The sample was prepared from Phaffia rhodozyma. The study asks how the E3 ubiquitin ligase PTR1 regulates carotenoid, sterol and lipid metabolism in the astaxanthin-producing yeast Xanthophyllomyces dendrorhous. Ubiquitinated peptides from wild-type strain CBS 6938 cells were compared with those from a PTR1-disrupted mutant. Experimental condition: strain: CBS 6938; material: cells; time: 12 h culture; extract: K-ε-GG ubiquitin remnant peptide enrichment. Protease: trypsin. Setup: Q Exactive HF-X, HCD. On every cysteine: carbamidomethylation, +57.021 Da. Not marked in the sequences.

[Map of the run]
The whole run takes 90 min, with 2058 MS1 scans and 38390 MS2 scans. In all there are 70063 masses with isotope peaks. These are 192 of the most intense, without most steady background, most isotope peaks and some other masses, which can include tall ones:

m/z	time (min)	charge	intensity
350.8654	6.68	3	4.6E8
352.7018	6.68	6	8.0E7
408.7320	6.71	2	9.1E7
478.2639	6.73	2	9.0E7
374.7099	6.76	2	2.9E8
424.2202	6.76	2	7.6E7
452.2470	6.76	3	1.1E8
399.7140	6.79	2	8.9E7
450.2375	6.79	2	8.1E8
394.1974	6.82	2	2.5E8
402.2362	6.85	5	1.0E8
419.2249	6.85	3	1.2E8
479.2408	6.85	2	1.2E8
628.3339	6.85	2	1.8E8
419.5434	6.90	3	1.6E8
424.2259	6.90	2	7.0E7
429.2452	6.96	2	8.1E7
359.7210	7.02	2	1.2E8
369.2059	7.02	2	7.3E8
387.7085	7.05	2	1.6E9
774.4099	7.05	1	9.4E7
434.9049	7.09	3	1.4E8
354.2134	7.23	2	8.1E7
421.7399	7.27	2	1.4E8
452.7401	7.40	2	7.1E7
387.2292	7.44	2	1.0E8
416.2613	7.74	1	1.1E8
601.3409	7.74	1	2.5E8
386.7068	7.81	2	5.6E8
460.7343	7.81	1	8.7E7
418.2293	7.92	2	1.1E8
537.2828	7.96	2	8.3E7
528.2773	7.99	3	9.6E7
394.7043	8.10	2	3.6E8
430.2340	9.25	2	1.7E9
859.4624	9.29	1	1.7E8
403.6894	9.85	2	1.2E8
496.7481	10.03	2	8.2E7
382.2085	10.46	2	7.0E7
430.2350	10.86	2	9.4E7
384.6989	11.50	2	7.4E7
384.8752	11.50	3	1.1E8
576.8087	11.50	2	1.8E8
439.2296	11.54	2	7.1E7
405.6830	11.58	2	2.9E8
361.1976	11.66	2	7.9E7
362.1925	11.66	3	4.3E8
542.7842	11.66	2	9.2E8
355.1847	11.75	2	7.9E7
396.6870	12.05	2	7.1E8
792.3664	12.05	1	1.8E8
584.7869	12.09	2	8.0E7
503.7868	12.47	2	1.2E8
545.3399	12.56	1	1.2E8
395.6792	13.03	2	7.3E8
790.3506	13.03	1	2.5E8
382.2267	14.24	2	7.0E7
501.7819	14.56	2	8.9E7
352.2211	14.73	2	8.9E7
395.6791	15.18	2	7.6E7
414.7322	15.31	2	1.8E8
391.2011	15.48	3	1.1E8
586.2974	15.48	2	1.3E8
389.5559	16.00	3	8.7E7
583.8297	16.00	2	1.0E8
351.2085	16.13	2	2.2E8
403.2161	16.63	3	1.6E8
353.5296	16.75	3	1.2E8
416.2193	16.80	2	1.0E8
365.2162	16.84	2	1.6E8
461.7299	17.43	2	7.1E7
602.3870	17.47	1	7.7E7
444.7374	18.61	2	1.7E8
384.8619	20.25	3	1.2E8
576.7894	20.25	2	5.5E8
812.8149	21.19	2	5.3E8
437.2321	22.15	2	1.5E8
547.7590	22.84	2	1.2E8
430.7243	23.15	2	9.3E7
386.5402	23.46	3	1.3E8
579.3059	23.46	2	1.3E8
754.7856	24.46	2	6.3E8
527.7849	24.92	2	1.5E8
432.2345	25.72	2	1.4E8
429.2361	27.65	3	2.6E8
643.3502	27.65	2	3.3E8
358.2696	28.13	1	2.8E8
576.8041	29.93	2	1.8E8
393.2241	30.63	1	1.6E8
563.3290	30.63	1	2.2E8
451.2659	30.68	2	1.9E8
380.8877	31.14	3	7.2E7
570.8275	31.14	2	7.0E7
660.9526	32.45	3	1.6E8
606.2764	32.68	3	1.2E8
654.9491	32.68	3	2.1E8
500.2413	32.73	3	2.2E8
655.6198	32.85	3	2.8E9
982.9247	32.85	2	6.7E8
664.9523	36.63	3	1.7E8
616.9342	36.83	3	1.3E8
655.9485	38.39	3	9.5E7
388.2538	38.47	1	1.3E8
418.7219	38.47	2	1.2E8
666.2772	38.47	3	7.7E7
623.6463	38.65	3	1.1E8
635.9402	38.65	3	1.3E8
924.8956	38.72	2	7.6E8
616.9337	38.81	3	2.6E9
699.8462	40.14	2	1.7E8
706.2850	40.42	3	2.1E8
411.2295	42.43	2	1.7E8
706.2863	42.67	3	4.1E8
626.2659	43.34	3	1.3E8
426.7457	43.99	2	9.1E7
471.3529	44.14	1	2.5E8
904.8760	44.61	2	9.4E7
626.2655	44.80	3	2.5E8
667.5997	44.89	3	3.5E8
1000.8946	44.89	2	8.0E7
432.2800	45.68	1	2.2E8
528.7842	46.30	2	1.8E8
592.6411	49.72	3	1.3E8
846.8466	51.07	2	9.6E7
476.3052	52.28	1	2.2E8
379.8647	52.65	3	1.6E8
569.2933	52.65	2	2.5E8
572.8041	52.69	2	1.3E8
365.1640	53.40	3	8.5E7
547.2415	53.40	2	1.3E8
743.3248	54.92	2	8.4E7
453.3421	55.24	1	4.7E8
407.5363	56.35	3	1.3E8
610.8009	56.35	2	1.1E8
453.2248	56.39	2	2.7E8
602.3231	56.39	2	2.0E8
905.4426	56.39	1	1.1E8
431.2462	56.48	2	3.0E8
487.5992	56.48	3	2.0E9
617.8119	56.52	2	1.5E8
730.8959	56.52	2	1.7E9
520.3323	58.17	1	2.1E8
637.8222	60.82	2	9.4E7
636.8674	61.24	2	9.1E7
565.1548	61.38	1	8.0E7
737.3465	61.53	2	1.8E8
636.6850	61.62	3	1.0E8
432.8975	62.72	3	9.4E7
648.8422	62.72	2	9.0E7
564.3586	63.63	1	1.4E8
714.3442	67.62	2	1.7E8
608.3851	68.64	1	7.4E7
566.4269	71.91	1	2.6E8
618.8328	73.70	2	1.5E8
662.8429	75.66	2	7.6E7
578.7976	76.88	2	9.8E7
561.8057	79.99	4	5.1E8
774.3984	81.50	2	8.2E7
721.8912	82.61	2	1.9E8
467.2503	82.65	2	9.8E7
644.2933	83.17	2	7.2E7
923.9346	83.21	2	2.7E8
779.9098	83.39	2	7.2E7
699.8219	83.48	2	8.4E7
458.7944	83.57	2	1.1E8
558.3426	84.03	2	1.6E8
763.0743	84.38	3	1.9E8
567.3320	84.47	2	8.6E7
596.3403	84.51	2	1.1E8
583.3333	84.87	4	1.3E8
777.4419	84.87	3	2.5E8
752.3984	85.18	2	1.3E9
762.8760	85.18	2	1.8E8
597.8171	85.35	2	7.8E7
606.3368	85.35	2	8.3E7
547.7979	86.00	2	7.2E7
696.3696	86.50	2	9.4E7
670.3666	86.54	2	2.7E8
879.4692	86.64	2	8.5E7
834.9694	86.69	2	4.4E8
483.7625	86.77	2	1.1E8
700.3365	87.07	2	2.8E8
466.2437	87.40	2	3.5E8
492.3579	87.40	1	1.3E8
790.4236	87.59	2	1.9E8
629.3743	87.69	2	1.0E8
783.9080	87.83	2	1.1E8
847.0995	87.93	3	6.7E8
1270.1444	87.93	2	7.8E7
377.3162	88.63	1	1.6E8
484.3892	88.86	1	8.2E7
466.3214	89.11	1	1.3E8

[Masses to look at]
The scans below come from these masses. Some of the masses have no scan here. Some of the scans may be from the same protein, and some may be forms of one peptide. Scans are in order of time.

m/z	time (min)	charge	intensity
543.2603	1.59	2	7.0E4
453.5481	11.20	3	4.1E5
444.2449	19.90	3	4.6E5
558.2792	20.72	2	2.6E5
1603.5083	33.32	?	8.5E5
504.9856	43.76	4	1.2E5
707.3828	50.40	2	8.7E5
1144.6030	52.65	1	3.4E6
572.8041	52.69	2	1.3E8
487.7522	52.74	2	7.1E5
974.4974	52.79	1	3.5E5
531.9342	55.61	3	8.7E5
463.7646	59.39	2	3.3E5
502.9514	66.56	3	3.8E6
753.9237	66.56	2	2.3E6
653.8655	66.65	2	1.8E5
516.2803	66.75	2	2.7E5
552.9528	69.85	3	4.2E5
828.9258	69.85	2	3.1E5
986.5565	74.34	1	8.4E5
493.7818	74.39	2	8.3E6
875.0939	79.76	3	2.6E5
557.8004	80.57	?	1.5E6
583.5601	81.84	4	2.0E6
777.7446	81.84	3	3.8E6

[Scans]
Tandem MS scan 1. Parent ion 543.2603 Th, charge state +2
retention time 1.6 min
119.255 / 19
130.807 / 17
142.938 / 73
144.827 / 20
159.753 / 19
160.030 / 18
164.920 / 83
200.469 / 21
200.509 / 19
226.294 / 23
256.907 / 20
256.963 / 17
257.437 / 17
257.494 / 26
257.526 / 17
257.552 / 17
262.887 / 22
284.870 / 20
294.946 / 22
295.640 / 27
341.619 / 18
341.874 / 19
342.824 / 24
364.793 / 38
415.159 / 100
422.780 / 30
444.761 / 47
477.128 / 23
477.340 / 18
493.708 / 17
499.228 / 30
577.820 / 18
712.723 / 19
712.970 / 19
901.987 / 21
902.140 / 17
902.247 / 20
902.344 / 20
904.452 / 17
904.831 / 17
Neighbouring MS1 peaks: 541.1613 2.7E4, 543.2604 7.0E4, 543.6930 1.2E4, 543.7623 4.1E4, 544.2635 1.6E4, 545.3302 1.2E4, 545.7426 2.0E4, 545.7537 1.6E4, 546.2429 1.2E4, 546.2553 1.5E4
Hits: none found

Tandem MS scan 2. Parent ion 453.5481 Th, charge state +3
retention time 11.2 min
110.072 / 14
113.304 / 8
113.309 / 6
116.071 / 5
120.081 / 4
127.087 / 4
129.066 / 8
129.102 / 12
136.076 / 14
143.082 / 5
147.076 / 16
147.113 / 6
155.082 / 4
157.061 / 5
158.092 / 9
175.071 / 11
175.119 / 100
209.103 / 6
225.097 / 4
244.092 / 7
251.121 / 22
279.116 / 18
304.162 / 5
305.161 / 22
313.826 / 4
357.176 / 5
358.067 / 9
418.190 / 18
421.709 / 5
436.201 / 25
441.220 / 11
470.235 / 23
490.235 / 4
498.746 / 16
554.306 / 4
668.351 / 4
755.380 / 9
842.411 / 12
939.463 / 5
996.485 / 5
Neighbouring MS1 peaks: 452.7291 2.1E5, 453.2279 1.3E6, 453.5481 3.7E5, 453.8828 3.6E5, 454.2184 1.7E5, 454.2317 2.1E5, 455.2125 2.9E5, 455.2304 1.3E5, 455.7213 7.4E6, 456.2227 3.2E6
Hits:
1. SSSTGPSSNLHER - 99%
Source protein: Protein-vacuolar targeting-related protein (A0A0F7SLP7, Phaffia rhodozyma)
Peak annotations:
y1: 175.119
y8^2: 470.235
y9^2: 498.746
a2: 147.076
imm(H): 110.072
y7: 842.411
b2: 175.071
y3: 441.220
y1-17: 158.092
y6: 755.380
b3-18: 244.092
y9: 996.485
b2-18: 157.061
y8: 939.463
y2: 304.162
y7^2: 421.709
internal GP-28: 127.087
y4: 554.306
y5: 668.351
internal GP: 155.082
y9-17^2: 490.235

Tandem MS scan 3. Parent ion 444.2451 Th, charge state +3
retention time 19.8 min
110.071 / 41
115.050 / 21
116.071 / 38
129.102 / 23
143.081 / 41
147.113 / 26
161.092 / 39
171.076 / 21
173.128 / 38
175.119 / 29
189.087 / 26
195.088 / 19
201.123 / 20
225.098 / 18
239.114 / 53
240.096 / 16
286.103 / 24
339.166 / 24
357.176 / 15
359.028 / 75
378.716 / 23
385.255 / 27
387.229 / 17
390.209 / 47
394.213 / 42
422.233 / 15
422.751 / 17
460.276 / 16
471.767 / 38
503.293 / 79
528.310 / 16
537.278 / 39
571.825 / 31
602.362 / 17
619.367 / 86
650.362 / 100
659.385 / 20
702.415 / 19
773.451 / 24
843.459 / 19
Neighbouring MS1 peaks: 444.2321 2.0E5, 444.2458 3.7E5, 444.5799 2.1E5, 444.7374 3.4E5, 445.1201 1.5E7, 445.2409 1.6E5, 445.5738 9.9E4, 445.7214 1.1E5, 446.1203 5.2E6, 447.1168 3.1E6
Hits:
1. STSIVSHPHPIR - 99%
Source protein: Uncharacterized protein (A0A0F7SLV5, Phaffia rhodozyma)
Peak annotations:
y5: 619.367
imm(H): 110.071
a2: 161.092
y8^2: 471.767
y10^2: 571.825
y1: 175.119
y3: 385.255
b2: 189.087
y6^2: 378.716
b2-18: 171.076
y7: 843.459
y9^2: 528.310
y7^2: 422.233

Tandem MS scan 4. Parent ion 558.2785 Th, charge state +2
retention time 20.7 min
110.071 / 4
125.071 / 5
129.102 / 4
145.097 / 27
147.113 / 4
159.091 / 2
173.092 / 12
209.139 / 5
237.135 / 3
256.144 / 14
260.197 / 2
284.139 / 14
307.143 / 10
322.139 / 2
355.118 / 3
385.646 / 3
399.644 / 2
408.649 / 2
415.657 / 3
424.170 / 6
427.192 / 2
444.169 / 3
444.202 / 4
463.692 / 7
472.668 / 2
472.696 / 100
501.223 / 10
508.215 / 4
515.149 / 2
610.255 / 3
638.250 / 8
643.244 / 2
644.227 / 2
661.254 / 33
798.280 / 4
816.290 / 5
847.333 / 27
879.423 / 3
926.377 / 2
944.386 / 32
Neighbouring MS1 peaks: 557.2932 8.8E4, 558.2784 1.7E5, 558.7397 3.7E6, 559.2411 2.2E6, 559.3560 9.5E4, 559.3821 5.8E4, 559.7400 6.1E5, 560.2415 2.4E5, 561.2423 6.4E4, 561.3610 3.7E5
Hits:
1. HVASCVSDLK - 90%
Source protein: Mitochondrial/chloroplast ribosomal protein S9 (A0A0F7SLX7, Phaffia rhodozyma)
Peak annotations:
a2: 209.139
y1: 147.113
y1-18: 129.102
imm(H): 110.071
b2: 237.135
y8: 879.423
y2: 260.197

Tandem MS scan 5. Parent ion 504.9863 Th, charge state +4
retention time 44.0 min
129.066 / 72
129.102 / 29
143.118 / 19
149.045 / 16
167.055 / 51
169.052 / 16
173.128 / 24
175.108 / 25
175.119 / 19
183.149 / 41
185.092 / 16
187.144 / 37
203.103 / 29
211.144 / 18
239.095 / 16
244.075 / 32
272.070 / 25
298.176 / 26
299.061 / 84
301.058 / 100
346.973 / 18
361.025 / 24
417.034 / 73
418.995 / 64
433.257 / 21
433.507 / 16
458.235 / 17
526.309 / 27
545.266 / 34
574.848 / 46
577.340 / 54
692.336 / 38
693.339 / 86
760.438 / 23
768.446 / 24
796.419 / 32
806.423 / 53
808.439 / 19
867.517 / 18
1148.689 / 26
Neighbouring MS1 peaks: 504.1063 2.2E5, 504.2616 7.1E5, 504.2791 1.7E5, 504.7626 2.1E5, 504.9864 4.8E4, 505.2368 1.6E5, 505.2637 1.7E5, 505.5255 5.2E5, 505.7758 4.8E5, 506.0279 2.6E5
Hits: not identified

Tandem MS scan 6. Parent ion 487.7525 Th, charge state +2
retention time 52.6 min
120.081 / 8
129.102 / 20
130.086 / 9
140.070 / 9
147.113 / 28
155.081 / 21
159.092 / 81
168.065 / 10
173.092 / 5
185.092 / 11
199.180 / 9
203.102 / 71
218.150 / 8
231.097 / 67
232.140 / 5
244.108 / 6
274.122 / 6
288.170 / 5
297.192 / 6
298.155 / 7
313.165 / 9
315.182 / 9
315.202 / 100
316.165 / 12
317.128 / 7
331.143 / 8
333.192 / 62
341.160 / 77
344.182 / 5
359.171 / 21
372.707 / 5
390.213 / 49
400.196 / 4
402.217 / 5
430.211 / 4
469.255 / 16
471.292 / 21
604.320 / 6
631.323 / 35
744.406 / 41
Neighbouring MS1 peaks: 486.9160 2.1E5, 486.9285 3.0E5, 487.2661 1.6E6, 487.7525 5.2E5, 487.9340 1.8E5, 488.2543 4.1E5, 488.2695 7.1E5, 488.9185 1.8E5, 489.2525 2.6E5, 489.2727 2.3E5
Hits:
1. TELCGVPAK - 99%
Source protein: serine C-palmitoyltransferase (A0A0F7SQL4, Phaffia rhodozyma)
Peak annotations:
y3: 315.202
a2: 203.102
b2: 231.097
y7: 744.406
y6: 631.323
y1: 147.113
y5: 471.292
y1-18: 129.102
y6^2: 316.165
y1-17: 130.086
internal LCG: 331.143
y2: 218.150
internal CGV: 317.128
internal LC: 274.122
y3-18: 297.192
b3: 344.182
y7^2: 372.707
internal LCGV: 430.211

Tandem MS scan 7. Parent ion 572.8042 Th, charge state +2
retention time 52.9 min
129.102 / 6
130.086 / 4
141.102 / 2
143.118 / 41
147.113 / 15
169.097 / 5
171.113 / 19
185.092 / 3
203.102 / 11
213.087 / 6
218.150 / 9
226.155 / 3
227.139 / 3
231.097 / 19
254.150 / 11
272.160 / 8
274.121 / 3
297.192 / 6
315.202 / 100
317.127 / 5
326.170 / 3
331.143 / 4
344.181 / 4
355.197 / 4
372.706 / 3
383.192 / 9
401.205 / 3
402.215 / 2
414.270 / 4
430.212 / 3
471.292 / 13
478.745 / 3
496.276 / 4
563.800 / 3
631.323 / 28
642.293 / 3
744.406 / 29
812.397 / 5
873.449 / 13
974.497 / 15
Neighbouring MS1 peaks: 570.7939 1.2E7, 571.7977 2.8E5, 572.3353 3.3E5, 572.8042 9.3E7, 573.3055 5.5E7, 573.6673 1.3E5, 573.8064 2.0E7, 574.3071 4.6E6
Compared with scan 6, this peptide measures about 170.10 Da heavier. Shared peaks include that scan's y1, y2, y3, y5, y6, y7 and y7^2. Shifted by that mass: that scan's b2 to 401.205 (b4 here).
Hits:
1. GLTELCGVPAK - 99%
Source protein: serine C-palmitoyltransferase (A0A0F7SQL4, Phaffia rhodozyma)
Peak annotations:
y3: 315.202
a2: 143.118
y7: 744.406
y6: 631.323
b2: 171.113
internal TE: 231.097
y1: 147.113
y9: 974.497
y5: 471.292
y8: 873.449
b3-18: 254.150
internal TE-28: 203.102
y2: 218.150
b4-18: 383.192
b3: 272.160
y3-18: 297.192
internal TE-18: 213.087
y1-18: 129.102
internal PA: 169.097
internal CGV: 317.127
b8-18: 812.397
y1-17: 130.086
internal LTE: 344.181
b5-18: 496.276
y4: 414.270
internal LCG: 331.143
internal LTE-18: 326.170
b4: 401.205
parent-18^2: 563.800
y7^2: 372.706
y9-18^2: 478.745
internal LC: 274.121
internal LCGV: 430.212
internal PA-28: 141.102

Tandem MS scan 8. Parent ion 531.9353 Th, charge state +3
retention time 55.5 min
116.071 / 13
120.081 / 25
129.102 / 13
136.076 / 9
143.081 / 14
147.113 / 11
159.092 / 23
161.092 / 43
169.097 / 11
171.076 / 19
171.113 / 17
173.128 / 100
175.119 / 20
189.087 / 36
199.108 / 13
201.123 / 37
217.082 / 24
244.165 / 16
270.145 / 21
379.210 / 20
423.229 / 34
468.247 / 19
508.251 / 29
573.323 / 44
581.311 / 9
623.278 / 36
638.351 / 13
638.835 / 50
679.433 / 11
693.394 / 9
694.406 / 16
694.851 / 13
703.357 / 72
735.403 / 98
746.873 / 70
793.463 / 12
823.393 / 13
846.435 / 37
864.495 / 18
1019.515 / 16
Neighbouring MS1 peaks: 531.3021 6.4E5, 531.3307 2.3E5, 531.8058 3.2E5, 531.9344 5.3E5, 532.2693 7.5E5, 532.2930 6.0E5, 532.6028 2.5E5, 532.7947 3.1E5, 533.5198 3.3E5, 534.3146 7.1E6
Hits:
1. TSETRPVSLDEFGR - 99%
Source protein: Mitochondrial/chloroplast ribosomal protein S9 (A0A0F7SLX7, Phaffia rhodozyma)
Peak annotations:
internal SL-28: 173.128
y12^2: 703.357
y13^2: 746.873
y11^2: 638.835
a2: 161.092
internal SL: 201.123
b2: 189.087
y5: 623.278
y4: 508.251
imm(F): 120.081
internal SE: 217.082
y3: 379.210
y1: 175.119
b2-18: 171.076
y9: 1019.515
y7: 823.393

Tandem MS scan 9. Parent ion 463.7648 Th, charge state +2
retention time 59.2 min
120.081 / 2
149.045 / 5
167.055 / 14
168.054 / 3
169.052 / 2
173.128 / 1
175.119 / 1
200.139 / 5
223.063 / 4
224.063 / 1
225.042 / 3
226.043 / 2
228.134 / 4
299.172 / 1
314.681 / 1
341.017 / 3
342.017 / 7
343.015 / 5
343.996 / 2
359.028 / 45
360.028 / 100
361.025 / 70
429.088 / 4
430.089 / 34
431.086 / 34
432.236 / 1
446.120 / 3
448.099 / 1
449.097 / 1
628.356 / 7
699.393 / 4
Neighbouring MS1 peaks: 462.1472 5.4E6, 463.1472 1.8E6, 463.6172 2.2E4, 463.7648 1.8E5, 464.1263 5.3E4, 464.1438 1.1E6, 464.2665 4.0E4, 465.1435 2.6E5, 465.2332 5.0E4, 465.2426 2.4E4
Hits:
1. NLAPVWAR - 90%
Source protein: Mitochondrial/chloroplast ribosomal protein S9 (A0A0F7SLX7, Phaffia rhodozyma)
Peak annotations:
y5: 628.356
a2: 200.139
y6: 699.393
b2: 228.134
b3: 299.172
y1: 175.119
y5^2: 314.681
y3: 432.236

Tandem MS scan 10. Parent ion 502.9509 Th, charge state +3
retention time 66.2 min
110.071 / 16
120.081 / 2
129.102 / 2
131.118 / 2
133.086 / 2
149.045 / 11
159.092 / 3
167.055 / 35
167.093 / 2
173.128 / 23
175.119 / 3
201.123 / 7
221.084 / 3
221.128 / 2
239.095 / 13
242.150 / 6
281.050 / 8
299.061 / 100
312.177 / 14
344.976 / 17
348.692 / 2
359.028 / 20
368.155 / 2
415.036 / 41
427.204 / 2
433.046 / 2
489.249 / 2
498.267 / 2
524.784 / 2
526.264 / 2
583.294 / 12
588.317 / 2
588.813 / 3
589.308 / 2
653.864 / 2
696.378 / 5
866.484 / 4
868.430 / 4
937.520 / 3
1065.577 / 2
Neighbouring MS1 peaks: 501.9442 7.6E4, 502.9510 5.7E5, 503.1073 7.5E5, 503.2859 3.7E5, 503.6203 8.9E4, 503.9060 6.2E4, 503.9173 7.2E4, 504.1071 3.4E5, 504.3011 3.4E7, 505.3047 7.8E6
Hits:
1. TVLQQAGLLGVDHR - 99%
Source protein: Mitochondrial/chloroplast ribosomal protein S9 (A0A0F7SLX7, Phaffia rhodozyma)
Peak annotations:
a2: 173.128
imm(H): 110.071
y2: 312.177
y5: 583.294
b2: 201.123
internal AGL: 242.150
y6: 696.378
y8: 866.484
y9: 937.520
y11-17^2: 588.813
y1: 175.119
y10: 1065.577
y3: 427.204
y10-17^2: 524.784
y11-18^2: 588.317
y12^2: 653.864
y6^2: 348.692

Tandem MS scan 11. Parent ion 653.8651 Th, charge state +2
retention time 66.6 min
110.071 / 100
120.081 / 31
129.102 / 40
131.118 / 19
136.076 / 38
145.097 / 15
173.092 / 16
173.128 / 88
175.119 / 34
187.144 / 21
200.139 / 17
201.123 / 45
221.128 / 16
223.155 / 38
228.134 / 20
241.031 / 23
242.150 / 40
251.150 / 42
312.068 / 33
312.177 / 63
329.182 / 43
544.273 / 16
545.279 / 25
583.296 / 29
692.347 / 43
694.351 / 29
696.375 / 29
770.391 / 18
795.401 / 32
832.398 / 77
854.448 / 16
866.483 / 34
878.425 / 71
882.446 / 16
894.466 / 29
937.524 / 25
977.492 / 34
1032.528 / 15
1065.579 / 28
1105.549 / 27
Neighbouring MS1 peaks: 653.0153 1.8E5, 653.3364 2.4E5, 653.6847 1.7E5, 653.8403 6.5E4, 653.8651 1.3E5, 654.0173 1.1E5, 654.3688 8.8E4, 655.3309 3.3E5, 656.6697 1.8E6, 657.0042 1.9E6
Against scan 10, the neutral mass is about 200.12 Da lighter. The peaks in common include scan 10's y1, y2, y5, y6, y8, y9 and y10.
Hits:
1. LQQAGLLGVDHR - 99%
Source protein: Mitochondrial/chloroplast ribosomal protein S9 (A0A0F7SLX7, Phaffia rhodozyma)
Peak annotations:
imm(H): 110.071
y2: 312.177
b2: 242.150
y1: 175.119
y8: 866.483
y5: 583.296
y6: 696.375
y10: 1065.579
y9: 937.524

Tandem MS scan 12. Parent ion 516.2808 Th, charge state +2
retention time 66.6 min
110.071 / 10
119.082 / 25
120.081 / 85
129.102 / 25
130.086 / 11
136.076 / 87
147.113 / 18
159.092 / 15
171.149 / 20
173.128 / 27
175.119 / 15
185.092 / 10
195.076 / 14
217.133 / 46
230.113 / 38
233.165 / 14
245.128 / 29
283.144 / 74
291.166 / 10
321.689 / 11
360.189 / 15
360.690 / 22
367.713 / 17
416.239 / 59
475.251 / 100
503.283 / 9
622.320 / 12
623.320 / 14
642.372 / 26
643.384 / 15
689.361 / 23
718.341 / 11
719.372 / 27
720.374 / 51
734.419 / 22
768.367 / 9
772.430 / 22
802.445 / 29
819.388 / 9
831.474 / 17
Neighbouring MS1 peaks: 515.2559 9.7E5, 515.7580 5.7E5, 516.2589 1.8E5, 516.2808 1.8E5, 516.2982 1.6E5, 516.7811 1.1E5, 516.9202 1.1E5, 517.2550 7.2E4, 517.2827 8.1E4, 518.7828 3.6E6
Hits:
1. TQIWNELK - 90%
Source protein: Peroxisomal assembly protein PEX3 (A0A0F7SUN6, Phaffia rhodozyma)
Peak annotations:
b2: 230.113
y6: 802.445
y1-18: 129.102
y5: 689.361
y1: 147.113
imm(W): 159.092
y1-17: 130.086
y4: 503.283
Probably co-isolated: FYPFPSSGK/2 at m/z 515.26, with y3 291.166, y5 475.251, y6 622.320, y7 719.372

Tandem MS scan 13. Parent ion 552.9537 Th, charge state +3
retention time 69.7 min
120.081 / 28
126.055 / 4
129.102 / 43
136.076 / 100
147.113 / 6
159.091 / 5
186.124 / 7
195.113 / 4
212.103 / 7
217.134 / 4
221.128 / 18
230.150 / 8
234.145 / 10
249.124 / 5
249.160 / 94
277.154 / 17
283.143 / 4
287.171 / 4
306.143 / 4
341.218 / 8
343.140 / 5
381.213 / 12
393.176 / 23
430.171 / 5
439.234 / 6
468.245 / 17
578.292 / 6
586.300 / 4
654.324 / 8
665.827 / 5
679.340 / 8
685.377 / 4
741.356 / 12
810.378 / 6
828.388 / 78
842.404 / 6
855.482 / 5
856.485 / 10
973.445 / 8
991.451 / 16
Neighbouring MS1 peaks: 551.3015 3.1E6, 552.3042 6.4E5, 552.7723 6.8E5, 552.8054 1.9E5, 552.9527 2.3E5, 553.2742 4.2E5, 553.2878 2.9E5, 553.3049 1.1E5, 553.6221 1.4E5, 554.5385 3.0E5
Hits:
1. TKPPPFFYTGKPNY - 90%
Source protein: Mitochondrial/chloroplast ribosomal protein S9 (A0A0F7SLX7, Phaffia rhodozyma)
Peak annotations:
imm(Y): 136.076
imm(F): 120.081
y3: 393.176
y6: 679.340
b2: 230.150
y5: 578.292
internal PPPF: 439.234
y7: 842.404
y11^2: 665.827
internal TGK: 287.171
internal PPPFF: 586.300

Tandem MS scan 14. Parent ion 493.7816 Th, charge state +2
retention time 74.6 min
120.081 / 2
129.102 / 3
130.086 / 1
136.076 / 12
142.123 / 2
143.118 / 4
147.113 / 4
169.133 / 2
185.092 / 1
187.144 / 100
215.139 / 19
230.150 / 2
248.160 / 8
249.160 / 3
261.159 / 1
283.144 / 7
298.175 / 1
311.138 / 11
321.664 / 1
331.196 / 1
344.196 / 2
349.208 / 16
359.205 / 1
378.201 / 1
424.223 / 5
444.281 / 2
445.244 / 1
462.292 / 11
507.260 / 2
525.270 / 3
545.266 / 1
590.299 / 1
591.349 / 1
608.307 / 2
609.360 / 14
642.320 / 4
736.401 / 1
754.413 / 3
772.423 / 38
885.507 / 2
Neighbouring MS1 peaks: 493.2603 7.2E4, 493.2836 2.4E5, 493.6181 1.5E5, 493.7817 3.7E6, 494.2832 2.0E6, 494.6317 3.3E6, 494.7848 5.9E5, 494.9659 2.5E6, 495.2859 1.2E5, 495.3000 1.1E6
Hits:
1. TLYFLTTK - 99%
Source protein: Protein-vacuolar targeting-related protein (A0A0F7SLP7, Phaffia rhodozyma)
Peak annotations:
a2: 187.144
y6: 772.423
b2: 215.139
y3: 349.208
y5: 609.360
imm(Y): 136.076
y4: 462.292
internal YF: 311.138
y2: 248.160
internal YF-28: 283.144
internal LYF: 424.223
y1: 147.113
y1-18: 129.102
y6-18: 754.413
b4: 525.270
imm(F): 120.081
y4-18: 444.281
y2-18: 230.150
y7: 885.507
b4-18: 507.260
internal FL: 261.159
y3-18: 331.196
y1-17: 130.086
y5-18: 591.349
b3: 378.201

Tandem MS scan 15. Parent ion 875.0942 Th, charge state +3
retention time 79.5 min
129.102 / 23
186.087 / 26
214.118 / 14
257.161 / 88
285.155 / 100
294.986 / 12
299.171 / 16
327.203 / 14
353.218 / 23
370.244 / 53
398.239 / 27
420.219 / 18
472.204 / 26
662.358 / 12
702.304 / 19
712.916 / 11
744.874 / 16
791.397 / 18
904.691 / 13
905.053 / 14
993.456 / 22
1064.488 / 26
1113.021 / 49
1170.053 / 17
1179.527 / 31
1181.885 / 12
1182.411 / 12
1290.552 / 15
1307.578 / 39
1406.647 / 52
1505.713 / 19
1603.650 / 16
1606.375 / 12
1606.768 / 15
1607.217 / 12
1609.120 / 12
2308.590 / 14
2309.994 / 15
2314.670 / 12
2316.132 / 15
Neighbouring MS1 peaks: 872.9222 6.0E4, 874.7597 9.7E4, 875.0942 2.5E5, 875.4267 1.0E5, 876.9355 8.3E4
Hits:
1. AGGVLPTSADFTVVQDASDEK(+114.04)SSAR isolated at M+1 - 99%
Source protein: Mitochondrial/chloroplast ribosomal protein S9 (A0A0F7SLX7, Phaffia rhodozyma)
Peak annotations:
b4: 285.155
a4: 257.161
a5: 370.244
y12: 1406.647
y20^2: 1113.021
y11: 1307.578
y10: 1179.527
b5: 398.239
internal PTSAD: 472.204
y9: 1064.488
b3: 186.087
y8: 993.456
y13: 1505.713
y6: 791.397
y4: 420.219
y14: 1606.768
y11-17: 1290.552
internal GGV: 214.118
internal VVQ: 327.203
y5: 662.358

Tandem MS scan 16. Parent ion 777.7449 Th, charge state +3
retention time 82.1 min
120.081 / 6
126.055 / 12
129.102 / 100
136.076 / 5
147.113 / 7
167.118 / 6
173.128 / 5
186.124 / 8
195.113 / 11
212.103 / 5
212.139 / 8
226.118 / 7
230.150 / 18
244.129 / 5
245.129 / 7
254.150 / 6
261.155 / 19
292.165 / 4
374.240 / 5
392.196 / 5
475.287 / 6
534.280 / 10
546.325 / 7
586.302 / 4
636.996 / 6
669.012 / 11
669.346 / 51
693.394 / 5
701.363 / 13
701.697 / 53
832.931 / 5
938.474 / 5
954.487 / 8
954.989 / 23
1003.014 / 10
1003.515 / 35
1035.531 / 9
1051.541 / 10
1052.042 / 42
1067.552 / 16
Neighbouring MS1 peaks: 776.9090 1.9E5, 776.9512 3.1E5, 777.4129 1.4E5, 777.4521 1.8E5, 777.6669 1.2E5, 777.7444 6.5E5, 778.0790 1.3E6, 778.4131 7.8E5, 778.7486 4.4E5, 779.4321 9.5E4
Compared with scan 13, this peptide measures about 674.37 Da heavier. Shared peaks include scan 13's b2. Shifted by that mass, divided by the ion's charge: scan 13's y3 to 1067.552 (y9 here), y11^2 to 1003.014 (y17^2 here).
Hits:
1. TKPPPFFYTGKPNYFATINK - 99%
Source protein: Mitochondrial/chloroplast ribosomal protein S9 (A0A0F7SLX7, Phaffia rhodozyma)
Peak annotations:
y1-18: 129.102
y2: 261.155
b2: 230.150
y9: 1067.552
y18^3: 701.363
y17^3: 669.012
y9^2: 534.280
y17^2: 1003.014
y18^2: 1051.541
b2-18: 212.139
y16^2: 954.487
y5: 546.325
y1: 147.113
imm(F): 120.081
y4: 475.287
y2-17: 244.129
imm(Y): 136.076
internal PFF: 392.196
y3: 374.240
y6: 693.394
internal PPPFF: 586.302
internal PPP: 292.165

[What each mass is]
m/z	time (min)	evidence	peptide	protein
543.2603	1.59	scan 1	unknown	-
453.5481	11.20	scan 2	SSSTGPSSNLHER	Protein-vacuolar targeting-related protein (A0A0F7SLP7)
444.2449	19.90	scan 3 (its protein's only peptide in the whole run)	STSIVSHPHPIR	Uncharacterized protein (A0A0F7SLV5) (rests on one peptide)
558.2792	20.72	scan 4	HVASCVSDLK	Mitochondrial/chloroplast ribosomal protein S9 (A0A0F7SLX7)
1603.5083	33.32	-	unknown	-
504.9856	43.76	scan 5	unknown	-
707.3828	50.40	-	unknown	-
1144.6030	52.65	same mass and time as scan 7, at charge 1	GLTELCGVPAK	serine C-palmitoyltransferase (A0A0F7SQL4)
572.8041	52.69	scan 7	GLTELCGVPAK	serine C-palmitoyltransferase (A0A0F7SQL4)
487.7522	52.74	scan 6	TELCGVPAK	serine C-palmitoyltransferase (A0A0F7SQL4)
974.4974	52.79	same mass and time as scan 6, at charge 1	TELCGVPAK	serine C-palmitoyltransferase (A0A0F7SQL4)
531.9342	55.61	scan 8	TSETRPVSLDEFGR	Mitochondrial/chloroplast ribosomal protein S9 (A0A0F7SLX7)
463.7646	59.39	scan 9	NLAPVWAR	Mitochondrial/chloroplast ribosomal protein S9 (A0A0F7SLX7)
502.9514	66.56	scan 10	TVLQQAGLLGVDHR	Mitochondrial/chloroplast ribosomal protein S9 (A0A0F7SLX7)
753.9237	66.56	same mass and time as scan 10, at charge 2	TVLQQAGLLGVDHR	Mitochondrial/chloroplast ribosomal protein S9 (A0A0F7SLX7)
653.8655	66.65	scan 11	LQQAGLLGVDHR	Mitochondrial/chloroplast ribosomal protein S9 (A0A0F7SLX7)
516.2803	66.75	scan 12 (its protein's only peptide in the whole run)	TQIWNELK	Peroxisomal assembly protein PEX3 (A0A0F7SUN6) (rests on one peptide)
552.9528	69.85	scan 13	TKPPPFFYTGKPNY	Mitochondrial/chloroplast ribosomal protein S9 (A0A0F7SLX7)
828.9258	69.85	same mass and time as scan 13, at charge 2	TKPPPFFYTGKPNY	Mitochondrial/chloroplast ribosomal protein S9 (A0A0F7SLX7)
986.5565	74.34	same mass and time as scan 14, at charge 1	TLYFLTTK	Protein-vacuolar targeting-related protein (A0A0F7SLP7)
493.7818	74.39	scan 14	TLYFLTTK	Protein-vacuolar targeting-related protein (A0A0F7SLP7)
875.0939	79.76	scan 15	AGGVLPTSADFTVVQDASDEK(+114.04)SSAR isolated at M+1	Mitochondrial/chloroplast ribosomal protein S9 (A0A0F7SLX7)
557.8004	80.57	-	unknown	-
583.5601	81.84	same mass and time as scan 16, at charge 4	TKPPPFFYTGKPNYFATINK	Mitochondrial/chloroplast ribosomal protein S9 (A0A0F7SLX7)
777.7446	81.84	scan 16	TKPPPFFYTGKPNYFATINK	Mitochondrial/chloroplast ribosomal protein S9 (A0A0F7SLX7)

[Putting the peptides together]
- Scans 2 and 14: 2 peptides of Protein-vacuolar targeting-related protein (A0A0F7SLP7, Phaffia rhodozyma). These scans cover residues 33-45 and 247-254 of its 413 residues.
- Scans 4, 8, 9, 10, 11, 13, 15 and 16: 8 peptides of Mitochondrial/chloroplast ribosomal protein S9 (A0A0F7SLX7, Phaffia rhodozyma). These scans cover residues 44-63, 132-141, 158-182, 184-197, 260-267 and 504-517 of its 538 residues.
- Scans 6 and 7: 2 peptides of serine C-palmitoyltransferase (A0A0F7SQL4, Phaffia rhodozyma). These scans cover residues 330-340 of its 523 residues.